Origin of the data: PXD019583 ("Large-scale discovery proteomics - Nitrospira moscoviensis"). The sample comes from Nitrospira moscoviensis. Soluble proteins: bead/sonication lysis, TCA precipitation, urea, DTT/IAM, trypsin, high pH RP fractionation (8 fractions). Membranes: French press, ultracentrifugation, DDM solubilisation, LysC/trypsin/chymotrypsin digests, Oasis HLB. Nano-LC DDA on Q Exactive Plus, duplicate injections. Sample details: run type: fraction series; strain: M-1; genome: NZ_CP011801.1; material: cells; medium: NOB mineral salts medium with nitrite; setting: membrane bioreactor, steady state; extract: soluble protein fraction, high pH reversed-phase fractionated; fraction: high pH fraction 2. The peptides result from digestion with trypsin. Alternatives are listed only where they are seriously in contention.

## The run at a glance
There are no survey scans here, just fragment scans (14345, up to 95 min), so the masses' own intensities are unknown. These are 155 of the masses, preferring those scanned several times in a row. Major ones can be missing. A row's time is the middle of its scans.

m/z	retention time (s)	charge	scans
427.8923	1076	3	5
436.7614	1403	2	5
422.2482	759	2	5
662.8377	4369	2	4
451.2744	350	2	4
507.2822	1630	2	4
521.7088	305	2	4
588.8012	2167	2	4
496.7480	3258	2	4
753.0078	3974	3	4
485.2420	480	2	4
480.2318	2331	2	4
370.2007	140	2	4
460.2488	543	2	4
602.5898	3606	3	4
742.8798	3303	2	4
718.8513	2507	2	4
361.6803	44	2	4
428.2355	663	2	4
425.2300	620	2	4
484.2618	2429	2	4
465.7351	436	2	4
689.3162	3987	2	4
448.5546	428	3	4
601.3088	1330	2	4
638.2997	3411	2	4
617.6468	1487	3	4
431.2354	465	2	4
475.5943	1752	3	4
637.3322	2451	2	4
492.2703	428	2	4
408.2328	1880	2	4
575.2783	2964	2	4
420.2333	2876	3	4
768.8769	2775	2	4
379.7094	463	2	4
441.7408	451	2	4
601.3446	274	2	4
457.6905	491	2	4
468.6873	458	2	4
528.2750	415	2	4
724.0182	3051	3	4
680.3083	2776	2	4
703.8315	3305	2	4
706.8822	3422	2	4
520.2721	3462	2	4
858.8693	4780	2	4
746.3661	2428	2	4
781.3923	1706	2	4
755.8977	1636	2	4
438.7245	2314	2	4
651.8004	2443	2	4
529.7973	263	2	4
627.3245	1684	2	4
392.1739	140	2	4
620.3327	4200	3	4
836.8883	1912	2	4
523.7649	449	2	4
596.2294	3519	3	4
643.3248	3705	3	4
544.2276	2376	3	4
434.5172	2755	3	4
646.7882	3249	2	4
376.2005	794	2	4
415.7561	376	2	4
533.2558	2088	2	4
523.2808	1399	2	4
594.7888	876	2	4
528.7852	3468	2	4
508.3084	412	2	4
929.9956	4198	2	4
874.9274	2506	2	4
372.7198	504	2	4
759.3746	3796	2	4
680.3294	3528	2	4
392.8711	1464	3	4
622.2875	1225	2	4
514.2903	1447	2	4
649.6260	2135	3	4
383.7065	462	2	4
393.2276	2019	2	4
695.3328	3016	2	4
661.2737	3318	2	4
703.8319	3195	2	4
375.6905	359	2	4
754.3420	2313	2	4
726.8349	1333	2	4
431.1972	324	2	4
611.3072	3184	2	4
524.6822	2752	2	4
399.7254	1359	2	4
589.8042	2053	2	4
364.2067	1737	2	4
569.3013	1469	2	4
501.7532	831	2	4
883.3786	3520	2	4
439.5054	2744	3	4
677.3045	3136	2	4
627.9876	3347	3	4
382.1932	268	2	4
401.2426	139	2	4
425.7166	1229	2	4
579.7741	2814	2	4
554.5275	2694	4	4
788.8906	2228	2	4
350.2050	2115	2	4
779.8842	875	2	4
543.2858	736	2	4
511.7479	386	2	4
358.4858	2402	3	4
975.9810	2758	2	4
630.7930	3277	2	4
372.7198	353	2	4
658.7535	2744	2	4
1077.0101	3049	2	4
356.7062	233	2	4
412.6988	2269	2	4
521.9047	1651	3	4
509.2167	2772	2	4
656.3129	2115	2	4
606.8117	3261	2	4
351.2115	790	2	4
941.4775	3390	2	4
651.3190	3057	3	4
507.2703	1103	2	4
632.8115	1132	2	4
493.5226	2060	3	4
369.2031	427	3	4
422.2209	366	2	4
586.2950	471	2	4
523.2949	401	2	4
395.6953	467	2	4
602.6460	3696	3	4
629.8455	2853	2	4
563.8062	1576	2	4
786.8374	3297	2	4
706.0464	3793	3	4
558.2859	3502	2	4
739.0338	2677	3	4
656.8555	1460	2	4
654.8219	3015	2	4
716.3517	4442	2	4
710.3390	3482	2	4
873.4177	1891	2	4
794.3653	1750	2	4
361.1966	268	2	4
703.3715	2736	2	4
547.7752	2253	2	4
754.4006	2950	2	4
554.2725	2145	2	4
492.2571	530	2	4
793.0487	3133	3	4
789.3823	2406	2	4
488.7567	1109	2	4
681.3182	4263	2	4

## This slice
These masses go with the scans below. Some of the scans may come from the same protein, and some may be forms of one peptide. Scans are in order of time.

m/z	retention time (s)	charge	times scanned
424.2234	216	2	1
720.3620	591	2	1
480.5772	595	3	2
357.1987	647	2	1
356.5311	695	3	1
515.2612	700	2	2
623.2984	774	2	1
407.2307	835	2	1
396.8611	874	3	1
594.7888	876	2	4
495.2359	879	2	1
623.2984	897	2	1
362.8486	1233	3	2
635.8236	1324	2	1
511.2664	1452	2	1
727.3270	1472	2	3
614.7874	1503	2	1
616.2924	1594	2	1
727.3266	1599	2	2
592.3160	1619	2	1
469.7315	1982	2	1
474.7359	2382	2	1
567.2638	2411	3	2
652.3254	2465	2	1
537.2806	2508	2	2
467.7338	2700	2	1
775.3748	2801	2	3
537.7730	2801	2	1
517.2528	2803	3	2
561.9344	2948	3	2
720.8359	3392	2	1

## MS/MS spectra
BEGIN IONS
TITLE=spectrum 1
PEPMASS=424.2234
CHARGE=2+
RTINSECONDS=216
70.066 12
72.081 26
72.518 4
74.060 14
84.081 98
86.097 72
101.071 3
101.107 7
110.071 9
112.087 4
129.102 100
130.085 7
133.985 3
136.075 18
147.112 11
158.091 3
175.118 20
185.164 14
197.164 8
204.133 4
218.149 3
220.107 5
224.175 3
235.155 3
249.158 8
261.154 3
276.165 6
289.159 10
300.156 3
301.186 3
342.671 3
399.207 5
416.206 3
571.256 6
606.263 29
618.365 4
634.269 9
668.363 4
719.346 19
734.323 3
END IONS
Marked peaks: 175.118 is y1; 289.159 is y2; 606.263 is y5; 719.346 is y6; 158.091 is y1-17; 224.175 is b2-18; 101.107 is a1; 84.081 is Imm-K-17; 86.097 is Imm-L/I; 112.087 is Imm-R-17
Peptide call: KLGMENR
Estimated confidence: almost certain, 99%
Could also be: nothing close

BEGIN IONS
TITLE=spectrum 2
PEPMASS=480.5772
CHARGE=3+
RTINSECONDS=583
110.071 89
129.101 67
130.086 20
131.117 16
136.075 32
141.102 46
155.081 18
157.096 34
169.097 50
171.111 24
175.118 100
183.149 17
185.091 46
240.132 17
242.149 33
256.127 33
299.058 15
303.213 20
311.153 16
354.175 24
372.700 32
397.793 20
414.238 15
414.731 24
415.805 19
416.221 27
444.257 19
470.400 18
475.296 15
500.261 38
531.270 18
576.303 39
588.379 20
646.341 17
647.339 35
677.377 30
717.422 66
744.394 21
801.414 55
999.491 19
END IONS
Marked peaks: 175.118 is y1; 303.213 is y2; 576.303 is y5; 647.339 is y6; 744.394 is y7; 372.700 is y7^2+; 801.414 is y8; 500.261 is y10^2+; 185.091 is b2; 256.127 is b3; 414.238 is y3-18; 157.096 is a2; 240.132 is int(PAA); 354.175 is int(PAAN)
Peptide call: SPAANPTGPASGEKR
Estimated confidence: almost certain, 99%
Could also be: nothing close

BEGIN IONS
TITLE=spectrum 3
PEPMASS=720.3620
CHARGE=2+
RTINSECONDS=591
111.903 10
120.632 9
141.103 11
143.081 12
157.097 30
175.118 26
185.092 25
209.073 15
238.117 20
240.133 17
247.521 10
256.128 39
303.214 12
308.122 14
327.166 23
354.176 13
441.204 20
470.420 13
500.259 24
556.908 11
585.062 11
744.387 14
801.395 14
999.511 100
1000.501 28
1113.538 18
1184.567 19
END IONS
Same neutral mass as scan 2, in a different charge state and at about the same time. Recurring here: that scan's b2, b3, y1, y2, y7 and y10^2+.
Marked peaks: 175.118 is y1; 303.214 is y2; 744.387 is y7; 999.511 is y10; 500.259 is y10^2+; 1113.538 is y11; 185.092 is b2; 256.128 is b3; 327.166 is b4; 441.204 is b5; 238.117 is b3-18; 157.097 is a2; 143.081 is int(AA); 240.133 is int(PAA); 354.176 is int(PAAN)
Peptide call: SPAANPTGPASGEKR
Estimated confidence: almost certain, 99%
Could also be: nothing close

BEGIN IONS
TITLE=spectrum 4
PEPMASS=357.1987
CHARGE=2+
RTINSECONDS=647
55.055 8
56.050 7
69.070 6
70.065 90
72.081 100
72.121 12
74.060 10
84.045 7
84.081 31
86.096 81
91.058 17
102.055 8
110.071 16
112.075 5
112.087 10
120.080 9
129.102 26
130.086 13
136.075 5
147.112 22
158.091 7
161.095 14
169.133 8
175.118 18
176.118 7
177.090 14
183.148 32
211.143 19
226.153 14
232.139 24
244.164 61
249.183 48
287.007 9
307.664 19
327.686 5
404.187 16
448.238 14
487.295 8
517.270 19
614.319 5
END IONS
Marked peaks: 175.118 is y1; 232.139 is y2; 404.187 is y4; 517.270 is y5; 614.319 is y6; 307.664 is y6^2+; 158.091 is y1-17; 169.133 is a2; 183.148 is int(PL-28); 211.143 is int(PL); 70.065 is Imm-P; 72.081 is Imm-V; 86.096 is Imm-L/I; 112.087 is Imm-R-17
Peptide call: VPLGDGR
Estimated confidence: almost certain, 98%
Could also be: nothing close

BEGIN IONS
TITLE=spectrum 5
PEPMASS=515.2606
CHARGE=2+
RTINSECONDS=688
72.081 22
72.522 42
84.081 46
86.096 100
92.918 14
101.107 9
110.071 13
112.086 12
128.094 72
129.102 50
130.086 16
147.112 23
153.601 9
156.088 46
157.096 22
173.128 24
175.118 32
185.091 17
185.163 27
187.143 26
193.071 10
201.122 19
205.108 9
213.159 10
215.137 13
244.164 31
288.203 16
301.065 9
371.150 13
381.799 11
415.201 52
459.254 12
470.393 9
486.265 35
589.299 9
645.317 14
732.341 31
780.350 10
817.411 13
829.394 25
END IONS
Marked peaks: 147.112 is y1; 244.164 is y2; 459.254 is y4; 645.317 is y6; 732.341 is y7; 829.394 is y8; 415.201 is y8^2+; 201.122 is b2; 129.102 is y1-18; 130.086 is y1-17; 173.128 is a2; 84.081 is Imm-K-17; 86.096 is Imm-L/I; 101.107 is Imm-K
Peptide call: LSPSADQSPK
Estimated confidence: almost certain, 99%
Could also be: nothing close

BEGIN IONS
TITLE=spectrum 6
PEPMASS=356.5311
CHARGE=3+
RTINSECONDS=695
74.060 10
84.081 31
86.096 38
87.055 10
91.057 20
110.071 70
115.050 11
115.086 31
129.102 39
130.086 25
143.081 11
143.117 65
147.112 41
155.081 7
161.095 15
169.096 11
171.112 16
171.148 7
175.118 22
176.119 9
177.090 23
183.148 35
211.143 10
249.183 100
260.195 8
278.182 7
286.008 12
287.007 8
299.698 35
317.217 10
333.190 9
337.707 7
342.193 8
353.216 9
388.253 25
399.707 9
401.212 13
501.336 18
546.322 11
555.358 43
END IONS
Marked peaks: 147.112 is y1; 74.060 is y1^2+; 260.195 is y2; 317.217 is y3; 546.322 is y5; 342.193 is y6^2+; 399.707 is y7^2+; 171.112 is b2; 129.102 is y1-18; 130.086 is y1-17; 333.190 is y6-18^2+; 143.117 is a2; 84.081 is Imm-K-17; 86.096 is Imm-L/I; 110.071 is Imm-H
Peptide call: AVVDHTQGLK
Estimated confidence: almost certain, 99%
Could also be: nothing close

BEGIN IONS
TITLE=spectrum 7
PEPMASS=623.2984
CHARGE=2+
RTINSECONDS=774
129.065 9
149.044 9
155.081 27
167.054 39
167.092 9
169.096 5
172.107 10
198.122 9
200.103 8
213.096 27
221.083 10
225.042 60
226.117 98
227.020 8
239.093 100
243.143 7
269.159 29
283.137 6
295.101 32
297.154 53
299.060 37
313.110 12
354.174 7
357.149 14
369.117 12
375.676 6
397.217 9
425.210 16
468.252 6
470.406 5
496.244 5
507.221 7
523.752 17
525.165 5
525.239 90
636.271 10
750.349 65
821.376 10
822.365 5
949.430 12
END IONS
Marked peaks: 213.096 is y1; 357.149 is y3; 525.239 is y5; 750.349 is y7; 375.676 is y7^2+; 821.376 is y8; 949.430 is y10; 523.752 is y11^2+; 129.065 is b2; 200.103 is b3; 297.154 is b4; 354.174 is b5; 425.210 is b6; 496.244 is b7; 507.221 is y5-18; 636.271 is y6-17; 172.107 is a3; 269.159 is a4; 397.217 is a6; 468.252 is a7; 155.081 is int(PG); 169.096 is int(AP); 198.122 is int(PQ-28); 226.117 is int(PQ); 283.137 is int(GAPG)
Peptide call: AGAPGAAPQPAGSH[Carbamidomethyl]
Estimated confidence: highly likely, 90%
Could also be: nothing close

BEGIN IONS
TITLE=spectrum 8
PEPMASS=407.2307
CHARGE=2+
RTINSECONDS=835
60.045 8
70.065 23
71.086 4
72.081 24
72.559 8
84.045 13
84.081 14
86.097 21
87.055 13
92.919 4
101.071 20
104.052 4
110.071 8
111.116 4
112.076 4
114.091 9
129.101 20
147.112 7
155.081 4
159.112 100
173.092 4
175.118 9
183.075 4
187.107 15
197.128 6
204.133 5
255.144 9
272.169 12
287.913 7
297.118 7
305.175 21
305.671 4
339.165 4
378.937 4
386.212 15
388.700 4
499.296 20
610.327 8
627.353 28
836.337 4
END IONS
Marked peaks: 175.118 is y1; 272.169 is y2; 386.212 is y3; 499.296 is y4; 627.353 is y5; 187.107 is b2; 255.144 is y2-17; 610.327 is y5-17; 60.045 is a1; 159.112 is a2; 70.065 is Imm-P; 72.081 is Imm-V; 84.045 is Imm-Q-17; 86.097 is Imm-L/I; 87.055 is Imm-N; 101.071 is Imm-Q
Peptide call: SVQLNPR
Estimated confidence: almost certain, 99%
Could also be: nothing close

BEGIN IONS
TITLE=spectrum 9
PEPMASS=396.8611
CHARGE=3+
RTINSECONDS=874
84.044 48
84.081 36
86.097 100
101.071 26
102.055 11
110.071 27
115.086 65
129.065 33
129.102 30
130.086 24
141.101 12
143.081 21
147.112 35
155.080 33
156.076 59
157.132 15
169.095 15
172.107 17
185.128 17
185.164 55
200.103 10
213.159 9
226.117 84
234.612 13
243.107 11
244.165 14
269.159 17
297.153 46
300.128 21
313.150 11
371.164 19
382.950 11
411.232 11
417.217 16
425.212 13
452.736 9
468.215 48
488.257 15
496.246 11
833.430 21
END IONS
Against scan 7, this peptide measures about 57.02 Da lighter. Shared peaks include that scan's b2, b3, b4, b6 and b7. Moved by the same mass: scan 7's y1 to 156.076, y3 to 300.128, y5 to 468.215.
Marked peaks: 156.076 is y1; 243.107 is y2; 300.128 is y3; 371.164 is y4; 468.215 is y5; 234.612 is y5^2+; 129.065 is b2; 200.103 is b3; 297.153 is b4; 425.212 is b6; 496.246 is b7; 101.071 is a2; 172.107 is a3; 269.159 is a4; 226.117 is int(GAP); 313.150 is int(PAGS); 84.044 is Imm-Q-17; 110.071 is Imm-H
Peptide call: AGAPGAAPQPAGSH
Estimated confidence: almost certain, 99%
Could also be: nothing close

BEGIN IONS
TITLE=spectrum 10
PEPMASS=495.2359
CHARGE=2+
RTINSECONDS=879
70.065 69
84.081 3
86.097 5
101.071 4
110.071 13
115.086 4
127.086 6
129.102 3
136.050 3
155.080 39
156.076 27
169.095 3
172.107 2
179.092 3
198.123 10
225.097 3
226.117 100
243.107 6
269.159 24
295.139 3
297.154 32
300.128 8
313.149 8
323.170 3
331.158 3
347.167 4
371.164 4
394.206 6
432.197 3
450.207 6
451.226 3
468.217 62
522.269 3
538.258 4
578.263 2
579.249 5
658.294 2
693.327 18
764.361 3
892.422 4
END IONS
Against scan 9, the neutral mass is about 199.10 Da lighter. Recurring here: that scan's y1, y2, y3, y4 and y5.
Marked peaks: 156.076 is y1; 243.107 is y2; 300.128 is y3; 371.164 is y4; 468.217 is y5; 693.327 is y7; 347.167 is y7^2+; 764.361 is y8; 892.422 is y10; 155.080 is b2; 226.117 is b3; 297.154 is b4; 394.206 is b5; 522.269 is b6; 225.097 is y2-18; 450.207 is y5-18; 578.263 is y6-18; 579.249 is y6-17; 127.086 is a2; 198.123 is a3; 269.159 is a4; 169.095 is int(AP); 313.149 is int(PAGS); 323.170 is int(PQP); 451.226 is int(PQPAG); 538.258 is int(PQPAGS); 70.065 is Imm-P; 101.071 is Imm-Q; 110.071 is Imm-H
Peptide call: PGAAPQPAGSH
Estimated confidence: highly likely, 90%
Could also be: nothing close

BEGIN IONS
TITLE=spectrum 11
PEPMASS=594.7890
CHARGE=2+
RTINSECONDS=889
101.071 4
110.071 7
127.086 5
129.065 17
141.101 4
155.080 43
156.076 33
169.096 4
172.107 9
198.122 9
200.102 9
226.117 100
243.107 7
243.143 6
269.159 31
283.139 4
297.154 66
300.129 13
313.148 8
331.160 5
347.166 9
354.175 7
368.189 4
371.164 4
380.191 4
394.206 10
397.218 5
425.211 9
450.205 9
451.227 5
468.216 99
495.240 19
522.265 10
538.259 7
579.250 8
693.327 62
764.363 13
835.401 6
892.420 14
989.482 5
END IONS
The same neutral mass as scan 9, in a different charge state and at about the same time. The peaks in common include that scan's b3, b4, b6, y1, y2, y3, y4 and y5.
Marked peaks: 156.076 is y1; 243.107 is y2; 300.129 is y3; 371.164 is y4; 468.216 is y5; 693.327 is y7; 347.166 is y7^2+; 764.363 is y8; 835.401 is y9; 892.420 is y10; 989.482 is y11; 495.240 is y11^2+; 129.065 is b2; 200.102 is b3; 297.154 is b4; 354.175 is b5; 425.211 is b6; 450.205 is y5-18; 579.250 is y6-17; 101.071 is a2; 172.107 is a3; 269.159 is a4; 397.218 is a6; 127.086 is int(PG-28); 141.101 is int(AP-28); 155.080 is int(PG); 169.096 is int(AP); 198.122 is int(PQ-28); 226.117 is int(PQ); 283.139 is int(GAPG); 313.148 is int(PAGS); 368.189 is int(AAPQ); 394.206 is int(APQP); 451.227 is int(PQPAG); 522.265 is int(PGAAPQ); 538.259 is int(PQPAGS); 110.071 is Imm-H
Peptide call: AGAPGAAPQPAGSH
Estimated confidence: almost certain, 99%
Could also be: nothing close

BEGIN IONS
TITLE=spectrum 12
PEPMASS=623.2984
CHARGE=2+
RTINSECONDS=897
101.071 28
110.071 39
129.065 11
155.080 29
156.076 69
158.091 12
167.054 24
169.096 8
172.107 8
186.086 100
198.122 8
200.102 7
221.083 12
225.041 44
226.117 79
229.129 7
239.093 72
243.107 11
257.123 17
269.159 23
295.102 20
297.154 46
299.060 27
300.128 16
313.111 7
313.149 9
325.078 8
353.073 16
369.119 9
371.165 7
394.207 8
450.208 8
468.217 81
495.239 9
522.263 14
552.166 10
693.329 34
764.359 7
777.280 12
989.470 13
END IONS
Compared with scan 11, the neutral mass is about 57.02 Da heavier. The peaks in common include scan 11's y2, y3, y4, y5, y7, y8, y11 and y11^2+. Moved by the same mass: scan 11's b2 to 186.086, b3 to 257.123.
Marked peaks: 156.076 is y1; 243.107 is y2; 300.128 is y3; 371.165 is y4; 468.217 is y5; 693.329 is y7; 764.359 is y8; 989.470 is y11; 495.239 is y11^2+; 129.065 is b1; 186.086 is b2; 257.123 is b3; 450.208 is y5-18; 101.071 is a1; 158.091 is a2; 229.129 is a3; 155.080 is int(PG); 169.096 is int(AP); 198.122 is int(PQ-28); 200.102 is int(GAA); 226.117 is int(PQ); 297.154 is int(APQ); 313.149 is int(PAGS); 394.207 is int(APQP); 522.263 is int(PGAAPQ); 110.071 is Imm-H
Peptide call: [Carbamidomethyl]-AGAPGAAPQPAGSH
Estimated confidence: highly likely, 90%
Could also be: nothing close

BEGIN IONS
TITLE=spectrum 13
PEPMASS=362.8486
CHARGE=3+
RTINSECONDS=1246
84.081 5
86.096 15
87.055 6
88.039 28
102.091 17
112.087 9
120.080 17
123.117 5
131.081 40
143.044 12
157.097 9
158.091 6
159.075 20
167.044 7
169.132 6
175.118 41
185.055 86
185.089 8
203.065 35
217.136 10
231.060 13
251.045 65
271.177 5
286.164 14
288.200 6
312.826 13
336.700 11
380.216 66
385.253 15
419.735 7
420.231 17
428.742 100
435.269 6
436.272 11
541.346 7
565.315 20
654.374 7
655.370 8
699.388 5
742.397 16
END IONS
Marked peaks: 175.118 is y1; 288.200 is y2; 385.253 is y3; 271.177 is y4^2+; 336.700 is y5^2+; 380.216 is y6^2+; 428.742 is y7^2+; 286.164 is y7^3+; 231.060 is b2; 158.091 is y1-17; 655.370 is y5-17; 742.397 is y6-17; 419.735 is y7-18^2+; 420.231 is y7-17^2+; 88.039 is a1; 203.065 is a2; 157.097 is int(PS-28); 185.089 is int(PS); 86.096 is Imm-L/I; 112.087 is Imm-R-17
Peptide call: DDPSMRPIR
Estimated confidence: almost certain, 99%
Could also be: nothing close

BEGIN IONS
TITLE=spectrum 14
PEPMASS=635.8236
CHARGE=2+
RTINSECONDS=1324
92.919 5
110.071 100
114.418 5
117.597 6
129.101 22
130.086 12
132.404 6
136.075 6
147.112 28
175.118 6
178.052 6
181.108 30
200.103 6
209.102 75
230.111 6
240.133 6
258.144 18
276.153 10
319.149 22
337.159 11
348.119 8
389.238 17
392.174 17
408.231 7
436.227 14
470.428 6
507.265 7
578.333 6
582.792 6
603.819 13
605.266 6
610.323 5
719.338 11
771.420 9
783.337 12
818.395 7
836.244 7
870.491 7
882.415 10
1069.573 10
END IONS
Marked peaks: 147.112 is y1; 276.153 is y2; 389.238 is y3; 209.102 is b2; 337.159 is b3; 436.227 is b4; 507.265 is b5; 783.337 is b7; 392.174 is b7^2+; 882.415 is b8; 129.101 is y1-18; 130.086 is y1-17; 258.144 is y2-18; 771.420 is y7-64; 818.395 is y7-17; 870.491 is y8-64; 319.149 is b3-18; 719.338 is b7-64; 181.108 is a2; 408.231 is a4; 603.819 is p-64^2+; 200.103 is int(AQ); 348.119 is int(AEM[Oxidation]); 110.071 is Imm-H
Peptide call: HAQVAEM[Oxidation]VLEK
Estimated confidence: almost certain, 99%
Could also be: nothing close

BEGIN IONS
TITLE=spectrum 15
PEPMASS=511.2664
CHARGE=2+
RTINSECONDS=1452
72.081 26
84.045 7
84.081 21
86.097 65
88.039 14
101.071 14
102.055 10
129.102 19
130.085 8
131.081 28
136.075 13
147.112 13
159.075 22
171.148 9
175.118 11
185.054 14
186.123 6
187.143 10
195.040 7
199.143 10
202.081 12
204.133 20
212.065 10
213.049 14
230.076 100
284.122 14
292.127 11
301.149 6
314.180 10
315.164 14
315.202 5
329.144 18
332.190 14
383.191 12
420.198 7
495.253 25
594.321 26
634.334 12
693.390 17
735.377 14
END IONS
Marked peaks: 147.112 is y1; 204.133 is y2; 332.190 is y3; 495.253 is y4; 594.321 is y5; 693.390 is y6; 230.076 is b2; 329.144 is b3; 129.102 is y1-18; 130.085 is y1-17; 186.123 is y2-18; 314.180 is y3-18; 315.164 is y3-17; 212.065 is b2-18; 213.049 is b2-17; 88.039 is a1; 202.081 is a2; 301.149 is a3; 171.148 is int(VV-28); 199.143 is int(VV); 292.127 is int(YQ); 72.081 is Imm-V; 84.045 is Imm-Q-17; 84.081 is Imm-K-17; 101.071 is Imm-Q; 136.075 is Imm-Y
Peptide call: DNVVVYQGK
Estimated confidence: almost certain, 99%
Could also be: nothing close

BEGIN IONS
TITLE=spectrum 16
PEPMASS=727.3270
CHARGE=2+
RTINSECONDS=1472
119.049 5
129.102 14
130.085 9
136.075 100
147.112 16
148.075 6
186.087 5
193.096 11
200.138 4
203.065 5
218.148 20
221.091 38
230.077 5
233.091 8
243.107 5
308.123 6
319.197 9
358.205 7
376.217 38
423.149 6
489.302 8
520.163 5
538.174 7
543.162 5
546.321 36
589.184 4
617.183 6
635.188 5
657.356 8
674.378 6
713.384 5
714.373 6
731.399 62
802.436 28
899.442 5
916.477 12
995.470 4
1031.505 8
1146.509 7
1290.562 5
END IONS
Marked peaks: 147.112 is y1; 218.148 is y2; 319.197 is y3; 376.217 is y4; 489.302 is y5; 546.321 is y6; 674.378 is y7; 731.399 is y8; 802.436 is y9; 916.477 is y10; 1031.505 is y11; 221.091 is b2; 308.123 is b3; 423.149 is b4; 538.174 is b5; 129.102 is y1-18; 130.085 is y1-17; 200.138 is y2-18; 358.205 is y4-18; 657.356 is y7-17; 713.384 is y8-18; 714.373 is y8-17; 899.442 is y10-17; 520.163 is b5-18; 635.188 is b6-17; 193.096 is a2; 186.087 is int(NA); 203.065 is int(SN[Deamidated]); 230.077 is int(DN); 243.107 is int(NAG); 136.075 is Imm-Y
Peptide call: YGSN[Deamidated]DNAGQGLGTAK
Estimated confidence: almost certain, 99%
Could also be: nothing close

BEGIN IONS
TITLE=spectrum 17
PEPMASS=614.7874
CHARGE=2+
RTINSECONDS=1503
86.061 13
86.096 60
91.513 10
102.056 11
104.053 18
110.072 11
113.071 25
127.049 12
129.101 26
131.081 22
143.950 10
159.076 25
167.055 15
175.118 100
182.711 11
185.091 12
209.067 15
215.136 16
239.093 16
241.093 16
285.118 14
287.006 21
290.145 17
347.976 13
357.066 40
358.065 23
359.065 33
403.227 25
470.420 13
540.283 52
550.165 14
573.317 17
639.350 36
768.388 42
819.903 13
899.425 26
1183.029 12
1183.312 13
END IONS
Marked peaks: 175.118 is y1; 290.145 is y2; 403.227 is y3; 540.283 is y4; 639.350 is y5; 768.388 is y6; 899.425 is y7; 159.076 is b2; 131.081 is a2; 86.096 is Imm-L/I; 102.056 is Imm-E; 104.053 is Imm-M; 110.072 is Imm-H
Peptide call: GTGNMEVHLDR
Estimated confidence: almost certain, 99%
Could also be: nothing close

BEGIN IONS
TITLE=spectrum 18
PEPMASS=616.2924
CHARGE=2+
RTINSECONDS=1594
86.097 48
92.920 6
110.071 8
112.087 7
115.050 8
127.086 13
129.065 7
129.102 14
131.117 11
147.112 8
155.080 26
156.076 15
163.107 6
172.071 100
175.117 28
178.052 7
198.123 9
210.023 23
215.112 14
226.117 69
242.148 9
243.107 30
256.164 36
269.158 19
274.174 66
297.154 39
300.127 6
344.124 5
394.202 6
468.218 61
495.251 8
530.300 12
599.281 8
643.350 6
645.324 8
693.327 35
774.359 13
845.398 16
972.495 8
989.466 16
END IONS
Compared with scan 11, this peptide measures about 43.01 Da heavier. Recurring here: scan 11's y1, y3 and y7. Moved by the same mass: that scan's b2 to 172.071, b3 to 243.107, b6 to 468.218.
Marked peaks: 156.076 is y1; 300.127 is y3; 693.327 is y7; 115.050 is b1; 172.071 is b2; 243.107 is b3; 468.218 is b6; 989.466 is b12; 215.112 is a3; 226.117 is int(GAP); 297.154 is int(APQ); 110.071 is Imm-H
Peptide call: [Carbamyl]-AGAPGAAPQPAGSH
Estimated confidence: highly likely, 85%
Could also be: nothing close

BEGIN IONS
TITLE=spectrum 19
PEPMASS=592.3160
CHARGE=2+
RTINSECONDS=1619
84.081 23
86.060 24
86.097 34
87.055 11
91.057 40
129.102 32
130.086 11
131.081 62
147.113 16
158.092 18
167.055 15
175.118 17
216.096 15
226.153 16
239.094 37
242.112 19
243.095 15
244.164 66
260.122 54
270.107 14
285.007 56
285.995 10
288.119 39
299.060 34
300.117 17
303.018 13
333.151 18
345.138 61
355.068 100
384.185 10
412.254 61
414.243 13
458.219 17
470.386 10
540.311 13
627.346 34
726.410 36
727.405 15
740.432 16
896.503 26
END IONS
Marked peaks: 147.113 is y1; 244.164 is y2; 412.254 is y4; 540.311 is y6; 627.346 is y7; 726.410 is y8; 896.503 is y10; 288.119 is b2; 345.138 is b3; 458.219 is b4; 129.102 is y1-18; 130.086 is y1-17; 226.153 is y2-18; 270.107 is b2-18; 131.081 is a1; 260.122 is a2; 216.096 is int(SGA); 84.081 is Imm-K-17; 86.097 is Imm-L/I
Peptide call: [Carbamidomethyl]-TEGIVSGAPAPK
Estimated confidence: more likely than not, 65%
Could also be: TE[Carbamidomethyl]GIVSGAPAPK [less likely, 5%]

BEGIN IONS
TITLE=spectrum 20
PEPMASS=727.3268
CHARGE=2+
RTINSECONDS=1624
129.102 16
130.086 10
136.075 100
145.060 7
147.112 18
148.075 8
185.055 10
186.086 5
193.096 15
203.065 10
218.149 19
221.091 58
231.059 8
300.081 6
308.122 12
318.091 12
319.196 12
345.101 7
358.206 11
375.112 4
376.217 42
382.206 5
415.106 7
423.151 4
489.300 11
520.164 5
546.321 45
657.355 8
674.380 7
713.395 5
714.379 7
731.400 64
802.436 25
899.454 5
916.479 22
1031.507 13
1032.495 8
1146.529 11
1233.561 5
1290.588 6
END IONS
Same precursor as scan 16, but 3 min later. Recurring here: that scan's y4, y5, y6, y7, y8, y9, y10 and y11.
Marked peaks: 147.112 is y1; 218.149 is y2; 319.196 is y3; 376.217 is y4; 489.300 is y5; 546.321 is y6; 674.380 is y7; 731.400 is y8; 802.436 is y9; 916.479 is y10; 1031.507 is y11; 1146.529 is y12; 1233.561 is y13; 1290.588 is y14; 221.091 is b2; 308.122 is b3; 423.151 is b4; 129.102 is y1-18; 130.086 is y1-17; 358.206 is y4-18; 657.355 is y7-17; 713.395 is y8-18; 714.379 is y8-17; 899.454 is y10-17; 520.164 is b5-18; 193.096 is a2; 145.060 is int(GS); 185.055 is int(SN[Deamidated]-18); 186.086 is int(NA); 203.065 is int(SN[Deamidated]); 231.059 is int(N[Deamidated]D); 300.081 is int(SN[Deamidated]D-18); 318.091 is int(SN[Deamidated]D); 345.101 is int(N[Deamidated]DN); 375.112 is int(GSN[Deamidated]D); 136.075 is Imm-Y
Peptide call: YGSN[Deamidated]DNAGQGLGTAK
Estimated confidence: almost certain, 99%
Could also be: nothing close

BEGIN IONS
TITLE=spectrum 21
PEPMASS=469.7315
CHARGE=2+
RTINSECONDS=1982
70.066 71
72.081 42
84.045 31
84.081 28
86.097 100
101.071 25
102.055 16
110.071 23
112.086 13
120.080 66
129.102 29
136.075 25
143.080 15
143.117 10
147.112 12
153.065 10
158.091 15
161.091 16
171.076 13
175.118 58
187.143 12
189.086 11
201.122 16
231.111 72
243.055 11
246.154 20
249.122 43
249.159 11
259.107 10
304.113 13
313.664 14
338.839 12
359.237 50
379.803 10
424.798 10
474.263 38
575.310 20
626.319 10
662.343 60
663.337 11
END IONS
Marked peaks: 175.118 is y1; 246.154 is y2; 359.237 is y3; 474.263 is y4; 575.310 is y5; 662.343 is y6; 158.091 is y1-17; 259.107 is b2-18; 102.055 is a1; 249.122 is a2; 161.091 is int(ST-28); 171.076 is int(ST-18); 189.086 is int(ST); 304.113 is int(STD); 84.045 is Imm-E-18; 86.097 is Imm-L/I; 112.086 is Imm-R-17; 120.080 is Imm-F
Peptide call: EFSTDLAR
Estimated confidence: almost certain, 99%
Could also be: nothing close

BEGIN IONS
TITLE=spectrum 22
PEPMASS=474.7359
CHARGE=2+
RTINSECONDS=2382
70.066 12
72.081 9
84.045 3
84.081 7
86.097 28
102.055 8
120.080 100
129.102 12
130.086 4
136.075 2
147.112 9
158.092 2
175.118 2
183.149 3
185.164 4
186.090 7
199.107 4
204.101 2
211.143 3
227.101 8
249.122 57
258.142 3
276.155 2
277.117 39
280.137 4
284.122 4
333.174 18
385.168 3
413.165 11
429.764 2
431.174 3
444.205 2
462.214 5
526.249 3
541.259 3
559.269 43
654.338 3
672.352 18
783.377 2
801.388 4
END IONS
Marked peaks: 147.112 is y1; 276.155 is y2; 333.174 is y3; 462.214 is y4; 559.269 is y5; 280.137 is y5^2+; 672.352 is y6; 801.388 is y7; 277.117 is b2; 129.102 is y1-18; 130.086 is y1-17; 258.142 is y2-18; 444.205 is y4-18; 541.259 is y5-18; 654.338 is y6-18; 783.377 is y7-18; 249.122 is a2; 183.149 is int(LP-28); 199.107 is int(PE-28); 211.143 is int(LP); 227.101 is int(PE); 284.122 is int(PEG); 413.165 is int(PEGE); 70.066 is Imm-P; 84.045 is Imm-E-18; 84.081 is Imm-K-17; 86.097 is Imm-L/I; 102.055 is Imm-E; 120.080 is Imm-F
Peptide call: FELPEGEK
Estimated confidence: almost certain, 99%
Could also be: nothing close

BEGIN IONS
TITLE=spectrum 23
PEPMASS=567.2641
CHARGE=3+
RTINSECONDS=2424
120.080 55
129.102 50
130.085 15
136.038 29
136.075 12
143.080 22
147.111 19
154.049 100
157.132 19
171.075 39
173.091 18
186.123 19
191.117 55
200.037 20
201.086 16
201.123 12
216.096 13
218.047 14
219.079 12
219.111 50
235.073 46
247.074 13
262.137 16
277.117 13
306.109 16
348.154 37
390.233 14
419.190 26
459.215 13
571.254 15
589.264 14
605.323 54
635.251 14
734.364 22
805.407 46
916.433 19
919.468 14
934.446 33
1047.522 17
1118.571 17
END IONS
Marked peaks: 147.111 is y1; 262.137 is y2; 390.233 is y3; 605.323 is y5; 734.364 is y6; 805.407 is y7; 934.446 is y8; 1047.522 is y9; 1118.571 is y10; 235.073 is b2; 306.109 is b3; 129.102 is y1-18; 130.085 is y1-17; 916.433 is y8-18; 459.215 is y8-17^2+; 171.075 is b2-64; 635.251 is b6-18; 348.154 is int(AFE); 419.190 is int(AFEA); 120.080 is Imm-F
Peptide call: SM[Oxidation]AFEAIEAESQKDK
Estimated confidence: almost certain, 99%
Could also be: nothing close

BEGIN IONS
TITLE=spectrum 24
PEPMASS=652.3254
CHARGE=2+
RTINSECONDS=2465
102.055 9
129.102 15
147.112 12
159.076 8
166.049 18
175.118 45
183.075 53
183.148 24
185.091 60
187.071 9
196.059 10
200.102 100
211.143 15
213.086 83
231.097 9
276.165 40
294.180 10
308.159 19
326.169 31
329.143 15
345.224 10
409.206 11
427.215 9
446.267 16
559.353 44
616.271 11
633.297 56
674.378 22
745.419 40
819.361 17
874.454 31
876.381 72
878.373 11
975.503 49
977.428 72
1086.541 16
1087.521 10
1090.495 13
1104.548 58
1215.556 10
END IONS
Marked peaks: 175.118 is y1; 345.224 is y3; 446.267 is y4; 559.353 is y5; 674.378 is y6; 745.419 is y7; 874.454 is y8; 975.503 is y9; 1104.548 is y10; 200.102 is b2; 329.143 is b3; 1086.541 is y10-18; 1087.521 is y10-17; 183.075 is b2-17; 159.076 is int(TG); 187.071 is int(AD); 231.097 is int(ET); 102.055 is Imm-E
Peptide call: AQETEADLTGLR
Estimated confidence: almost certain, 99%
Could also be: nothing close
Looks chimeric with: DPLTGGEPMETR, 2+, precursor 651.80. Ions: 213.086 is b2; 276.165 is y2; 326.169 is b3; 427.215 is b4; 633.297 is y5; 819.361 is y7; 876.381 is y8; 977.428 is y9

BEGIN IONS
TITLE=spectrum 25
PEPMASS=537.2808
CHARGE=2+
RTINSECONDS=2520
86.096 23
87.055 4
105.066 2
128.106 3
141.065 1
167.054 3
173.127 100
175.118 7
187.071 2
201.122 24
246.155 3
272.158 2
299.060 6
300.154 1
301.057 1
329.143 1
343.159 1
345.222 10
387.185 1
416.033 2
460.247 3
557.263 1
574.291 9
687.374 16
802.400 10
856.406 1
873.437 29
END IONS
Marked peaks: 175.118 is y1; 246.155 is y2; 345.222 is y3; 460.247 is y4; 574.291 is y5; 687.374 is y6; 802.400 is y7; 873.437 is y8; 201.122 is b2; 272.158 is b3; 387.185 is b4; 557.263 is y5-17; 856.406 is y8-17; 173.127 is a2; 187.071 is int(AD); 300.154 is int(IAD); 329.143 is int(NDV); 343.159 is int(DLN); 86.096 is Imm-L/I; 87.055 is Imm-N
Peptide call: SIADLNDVAR
Estimated confidence: almost certain, 99%
Could also be: nothing close

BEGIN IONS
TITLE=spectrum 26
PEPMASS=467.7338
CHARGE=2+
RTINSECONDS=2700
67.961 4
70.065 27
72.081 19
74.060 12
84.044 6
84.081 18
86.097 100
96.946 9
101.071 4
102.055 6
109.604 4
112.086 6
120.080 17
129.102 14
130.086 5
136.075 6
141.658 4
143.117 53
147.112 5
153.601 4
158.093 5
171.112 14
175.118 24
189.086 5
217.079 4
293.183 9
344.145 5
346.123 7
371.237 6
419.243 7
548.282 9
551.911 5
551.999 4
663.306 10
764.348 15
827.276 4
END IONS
Marked peaks: 175.118 is y1; 419.243 is y3; 548.282 is y4; 663.306 is y5; 764.348 is y6; 171.112 is b2; 158.093 is y1-17; 143.117 is a2; 189.086 is int(TD-28); 217.079 is int(TD); 346.123 is int(TDE); 74.060 is Imm-T; 84.044 is Imm-E-18; 86.097 is Imm-L/I; 102.055 is Imm-E; 112.086 is Imm-R-17
Peptide call: GLTDEMLR
Estimated confidence: almost certain, 99%
Could also be: nothing close

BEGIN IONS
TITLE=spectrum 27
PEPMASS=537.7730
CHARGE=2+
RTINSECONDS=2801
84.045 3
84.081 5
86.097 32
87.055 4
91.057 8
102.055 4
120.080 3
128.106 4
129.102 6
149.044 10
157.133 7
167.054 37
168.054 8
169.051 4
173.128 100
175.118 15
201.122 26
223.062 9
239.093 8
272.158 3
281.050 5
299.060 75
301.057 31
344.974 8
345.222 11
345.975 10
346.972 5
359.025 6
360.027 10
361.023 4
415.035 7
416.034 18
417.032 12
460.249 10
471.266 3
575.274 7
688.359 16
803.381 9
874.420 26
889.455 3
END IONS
Against scan 25, the neutral mass is about 0.98 Da heavier. Recurring here: scan 25's b2, b3, y1, y3 and y4. Shifted by that mass: that scan's y5 to 575.274, y6 to 688.359, y7 to 803.381, y8 to 874.420.
Marked peaks: 175.118 is y1; 345.222 is y3; 460.249 is y4; 575.274 is y5; 688.359 is y6; 803.381 is y7; 874.420 is y8; 201.122 is b2; 272.158 is b3; 173.128 is a2; 86.097 is Imm-L/I
Peptide call: SIADLN[Deamidated]DVAR
Estimated confidence: almost certain, 99%
Could also be: nothing close

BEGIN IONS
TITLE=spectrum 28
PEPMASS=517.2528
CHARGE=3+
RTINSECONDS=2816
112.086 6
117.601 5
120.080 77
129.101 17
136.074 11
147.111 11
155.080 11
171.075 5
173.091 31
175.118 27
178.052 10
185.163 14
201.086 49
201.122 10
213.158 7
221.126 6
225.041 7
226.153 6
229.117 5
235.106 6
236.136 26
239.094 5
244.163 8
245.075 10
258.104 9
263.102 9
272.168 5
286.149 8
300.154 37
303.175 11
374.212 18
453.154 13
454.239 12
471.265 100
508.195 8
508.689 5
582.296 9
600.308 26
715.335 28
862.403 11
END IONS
Marked peaks: 175.118 is y1; 303.175 is y2; 374.212 is y3; 471.265 is y4; 236.136 is y4^2+; 600.308 is y5; 715.335 is y6; 862.403 is y7; 201.086 is b2; 300.154 is b3; 286.149 is y2-17; 454.239 is y4-17; 582.296 is y5-18; 173.091 is a2; 185.163 is int(VI-28); 201.122 is int(IS); 213.158 is int(VI); 229.117 is int(EV); 235.106 is int(FD-28); 245.075 is int(DE); 263.102 is int(FD); 112.086 is Imm-R-17; 120.080 is Imm-F
Peptide call: AEVISSTFDEPAQR
Estimated confidence: almost certain, 99%
Could also be: nothing close

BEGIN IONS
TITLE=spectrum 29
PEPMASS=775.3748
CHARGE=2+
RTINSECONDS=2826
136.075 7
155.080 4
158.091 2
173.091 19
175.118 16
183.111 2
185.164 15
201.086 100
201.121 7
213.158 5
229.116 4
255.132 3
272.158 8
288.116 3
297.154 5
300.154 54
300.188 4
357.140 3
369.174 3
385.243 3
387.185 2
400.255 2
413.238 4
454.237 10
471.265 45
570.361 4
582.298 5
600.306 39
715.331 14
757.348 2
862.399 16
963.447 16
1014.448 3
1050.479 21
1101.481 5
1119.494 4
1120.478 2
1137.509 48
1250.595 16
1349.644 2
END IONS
The same neutral mass as scan 28, at another charge and at about the same time. Shared peaks include scan 28's b2, b3, y1, y4, y5, y6 and y7.
Marked peaks: 175.118 is y1; 471.265 is y4; 600.306 is y5; 715.331 is y6; 862.399 is y7; 963.447 is y8; 1050.479 is y9; 1137.509 is y10; 1250.595 is y11; 201.086 is b2; 300.154 is b3; 413.238 is b4; 158.091 is y1-17; 454.237 is y4-17; 582.298 is y5-18; 1119.494 is y10-18; 1120.478 is y10-17; 173.091 is a2; 272.158 is a3; 385.243 is a4; 183.111 is int(IS-18); 185.164 is int(VI-28); 201.121 is int(IS); 213.158 is int(VI); 229.116 is int(EV); 297.154 is int(PAQ); 300.188 is int(VIS)
Peptide call: AEVISSTFDEPAQR
Estimated confidence: almost certain, 99%
Could also be: nothing close

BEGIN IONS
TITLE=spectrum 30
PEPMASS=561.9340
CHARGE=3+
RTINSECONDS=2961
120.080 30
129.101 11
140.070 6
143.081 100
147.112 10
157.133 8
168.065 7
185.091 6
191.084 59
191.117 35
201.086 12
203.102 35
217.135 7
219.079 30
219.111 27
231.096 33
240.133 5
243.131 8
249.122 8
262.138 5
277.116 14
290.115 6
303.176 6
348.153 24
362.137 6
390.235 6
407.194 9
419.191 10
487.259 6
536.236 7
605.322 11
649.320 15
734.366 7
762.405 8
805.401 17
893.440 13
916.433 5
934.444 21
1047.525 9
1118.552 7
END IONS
Compared with scan 23, this peptide measures about 15.99 Da lighter. Shared peaks include that scan's y2, y3, y5, y6, y7, y8, y9 and y10. Shifted by that mass: scan 23's b2 to 219.079, b3 to 290.115.
Marked peaks: 147.112 is y1; 262.138 is y2; 390.235 is y3; 605.322 is y5; 734.366 is y6; 805.401 is y7; 934.444 is y8; 1047.525 is y9; 1118.552 is y10; 219.079 is b2; 290.115 is b3; 129.101 is y1-18; 916.433 is y8-18; 191.084 is a2; 348.153 is int(AFE); 419.191 is int(AFEA); 120.080 is Imm-F
Peptide call: SMAFEAIEAESQKDK
Estimated confidence: almost certain, 99%
Could also be: nothing close
Looks chimeric with: TEMILEMEK, 2+, precursor 562.27. Ions: 231.096 is b2; 362.137 is b3; 407.194 is y3; 536.236 is y4; 649.320 is y5; 762.405 is y6; 893.440 is y7

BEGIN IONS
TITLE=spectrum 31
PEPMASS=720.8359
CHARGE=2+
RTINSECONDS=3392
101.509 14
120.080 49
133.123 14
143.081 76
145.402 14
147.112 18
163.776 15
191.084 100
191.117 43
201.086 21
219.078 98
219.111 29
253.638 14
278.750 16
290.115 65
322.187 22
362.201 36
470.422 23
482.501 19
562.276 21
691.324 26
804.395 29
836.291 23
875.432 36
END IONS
Compared with scan 30, this peptide measures about 243.12 Da lighter. Shared peaks include scan 30's b2, b3 and y1. Shifted by that mass: scan 30's y5 to 362.201 (y3 here), y7 to 562.276 (y5 here), y8 to 691.324 (y6 here), y9 to 804.395 (y7 here), y10 to 875.432 (y8 here).
Marked peaks: 147.112 is y1; 362.201 is y3; 562.276 is y5; 691.324 is y6; 804.395 is y7; 875.432 is y8; 219.078 is b2; 290.115 is b3; 191.084 is a2; 191.117 is int(AF-28); 201.086 is int(EA); 219.111 is int(AF); 120.080 is Imm-F
Peptide call: SMAFEAIEAESQK
Estimated confidence: almost certain, 99%
Could also be: nothing close

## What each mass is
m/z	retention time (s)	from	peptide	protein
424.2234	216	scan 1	KLGMENR	infB
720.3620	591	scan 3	SPAANPTGPASGEKR	Sulfatase-modifying factor enzyme-like domain-containing protein (A0A0K2GGU1)
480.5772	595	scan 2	SPAANPTGPASGEKR	Sulfatase-modifying factor enzyme-like domain-containing protein (A0A0K2GGU1)
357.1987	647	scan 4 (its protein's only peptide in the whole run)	VPLGDGR	Lipoprotein (A0A0K2GGW7) (rests on one peptide)
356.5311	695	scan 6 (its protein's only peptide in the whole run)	AVVDHTQGLK	Putative ABC transporter, periplasmic substrate-binding protein, MCE domain-containing (A0A0K2GB24) (rests on one peptide)
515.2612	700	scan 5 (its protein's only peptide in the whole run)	LSPSADQSPK	Uncharacterized protein (A0A0K2G9N3) (rests on one peptide)
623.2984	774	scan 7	AGAPGAAPQPAGSH[Carbamidomethyl]	Cytochrome ubiquinol oxidase subunit I (A0A0K2GGF2)
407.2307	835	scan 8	SVQLNPR	Putative Type IV pilus biogenesis/stability protein PilW (A0A0K2GGJ3)
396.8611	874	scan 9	AGAPGAAPQPAGSH	Cytochrome ubiquinol oxidase subunit I (A0A0K2GGF2)
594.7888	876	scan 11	AGAPGAAPQPAGSH	Cytochrome ubiquinol oxidase subunit I (A0A0K2GGF2)
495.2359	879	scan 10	PGAAPQPAGSH	Cytochrome ubiquinol oxidase subunit I (A0A0K2GGF2)
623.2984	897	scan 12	[Carbamidomethyl]-AGAPGAAPQPAGSH	Cytochrome ubiquinol oxidase subunit I (A0A0K2GGF2)
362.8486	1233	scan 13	DDPSMRPIR	Lipoprotein LPP20-like domain-containing protein (A0A0K2GFE9)
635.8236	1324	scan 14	HAQVAEM[Oxidation]VLEK	rho
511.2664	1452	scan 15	DNVVVYQGK	infB
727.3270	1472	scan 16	YGSN[Deamidated]DNAGQGLGTAK	Alginate export domain-containing protein (A0A0K2GIM6)
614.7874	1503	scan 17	GTGNMEVHLDR	rho
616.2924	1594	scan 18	[Carbamyl]-AGAPGAAPQPAGSH	Cytochrome ubiquinol oxidase subunit I (A0A0K2GGF2)
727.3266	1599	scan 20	YGSN[Deamidated]DNAGQGLGTAK	Alginate export domain-containing protein (A0A0K2GIM6)
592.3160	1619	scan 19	[Carbamidomethyl]-TEGIVSGAPAPK (uncertain)	Cytochrome ubiquinol oxidase subunit I (A0A0K2GGF2), if the peptide is right
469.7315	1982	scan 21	EFSTDLAR	Lipoprotein LPP20-like domain-containing protein (A0A0K2GFE9)
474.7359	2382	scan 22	FELPEGEK	Alginate export domain-containing protein (A0A0K2GIM6)
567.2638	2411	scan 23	SM[Oxidation]AFEAIEAESQKDK	infB
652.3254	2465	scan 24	AQETEADLTGLR	Putative Peptidase, family M48 (A0A0K2GJA6)
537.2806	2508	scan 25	SIADLNDVAR	rho
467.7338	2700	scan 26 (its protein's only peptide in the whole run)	GLTDEMLR	lig (rests on one peptide)
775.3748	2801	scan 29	AEVISSTFDEPAQR	rho
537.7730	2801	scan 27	SIADLN[Deamidated]DVAR	rho
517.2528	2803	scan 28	AEVISSTFDEPAQR	rho
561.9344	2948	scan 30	SMAFEAIEAESQKDK	infB
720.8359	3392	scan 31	SMAFEAIEAESQK	infB

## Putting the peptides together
- Scans 1, 15, 23, 30 and 31: 4 peptides of Translation initiation factor IF-2 (infB, A0A0K2GJQ7). These scans cover residues 9-15, 183-197 and 782-790 of its 838 residues.
- Scans 7, 9, 10, 11, 12 and 18: 2 peptides of Cytochrome ubiquinol oxidase subunit I (NITMOv2_3643, A0A0K2GGF2). These scans cover residues 621-634 of its 634 residues. Scan 19 may belong here too.
- Scans 13 and 21: 2 peptides of Lipoprotein LPP20-like domain-containing protein (NITMOv2_3175, A0A0K2GFE9). These scans cover residues 336-343 and 368-376 of its 376 residues.
- Scans 14, 17, 25, 27, 28 and 29: 4 peptides of Transcription termination factor Rho (rho, A0A0K2G8R5). These scans cover residues 18-27, 230-254 and 342-352 of its 423 residues.
- Scans 16, 20 and 22: 2 peptides of Alginate export domain-containing protein (NITMOv2_4425, A0A0K2GIM6). These scans cover residues 37-44 and 323-337 of its 568 residues.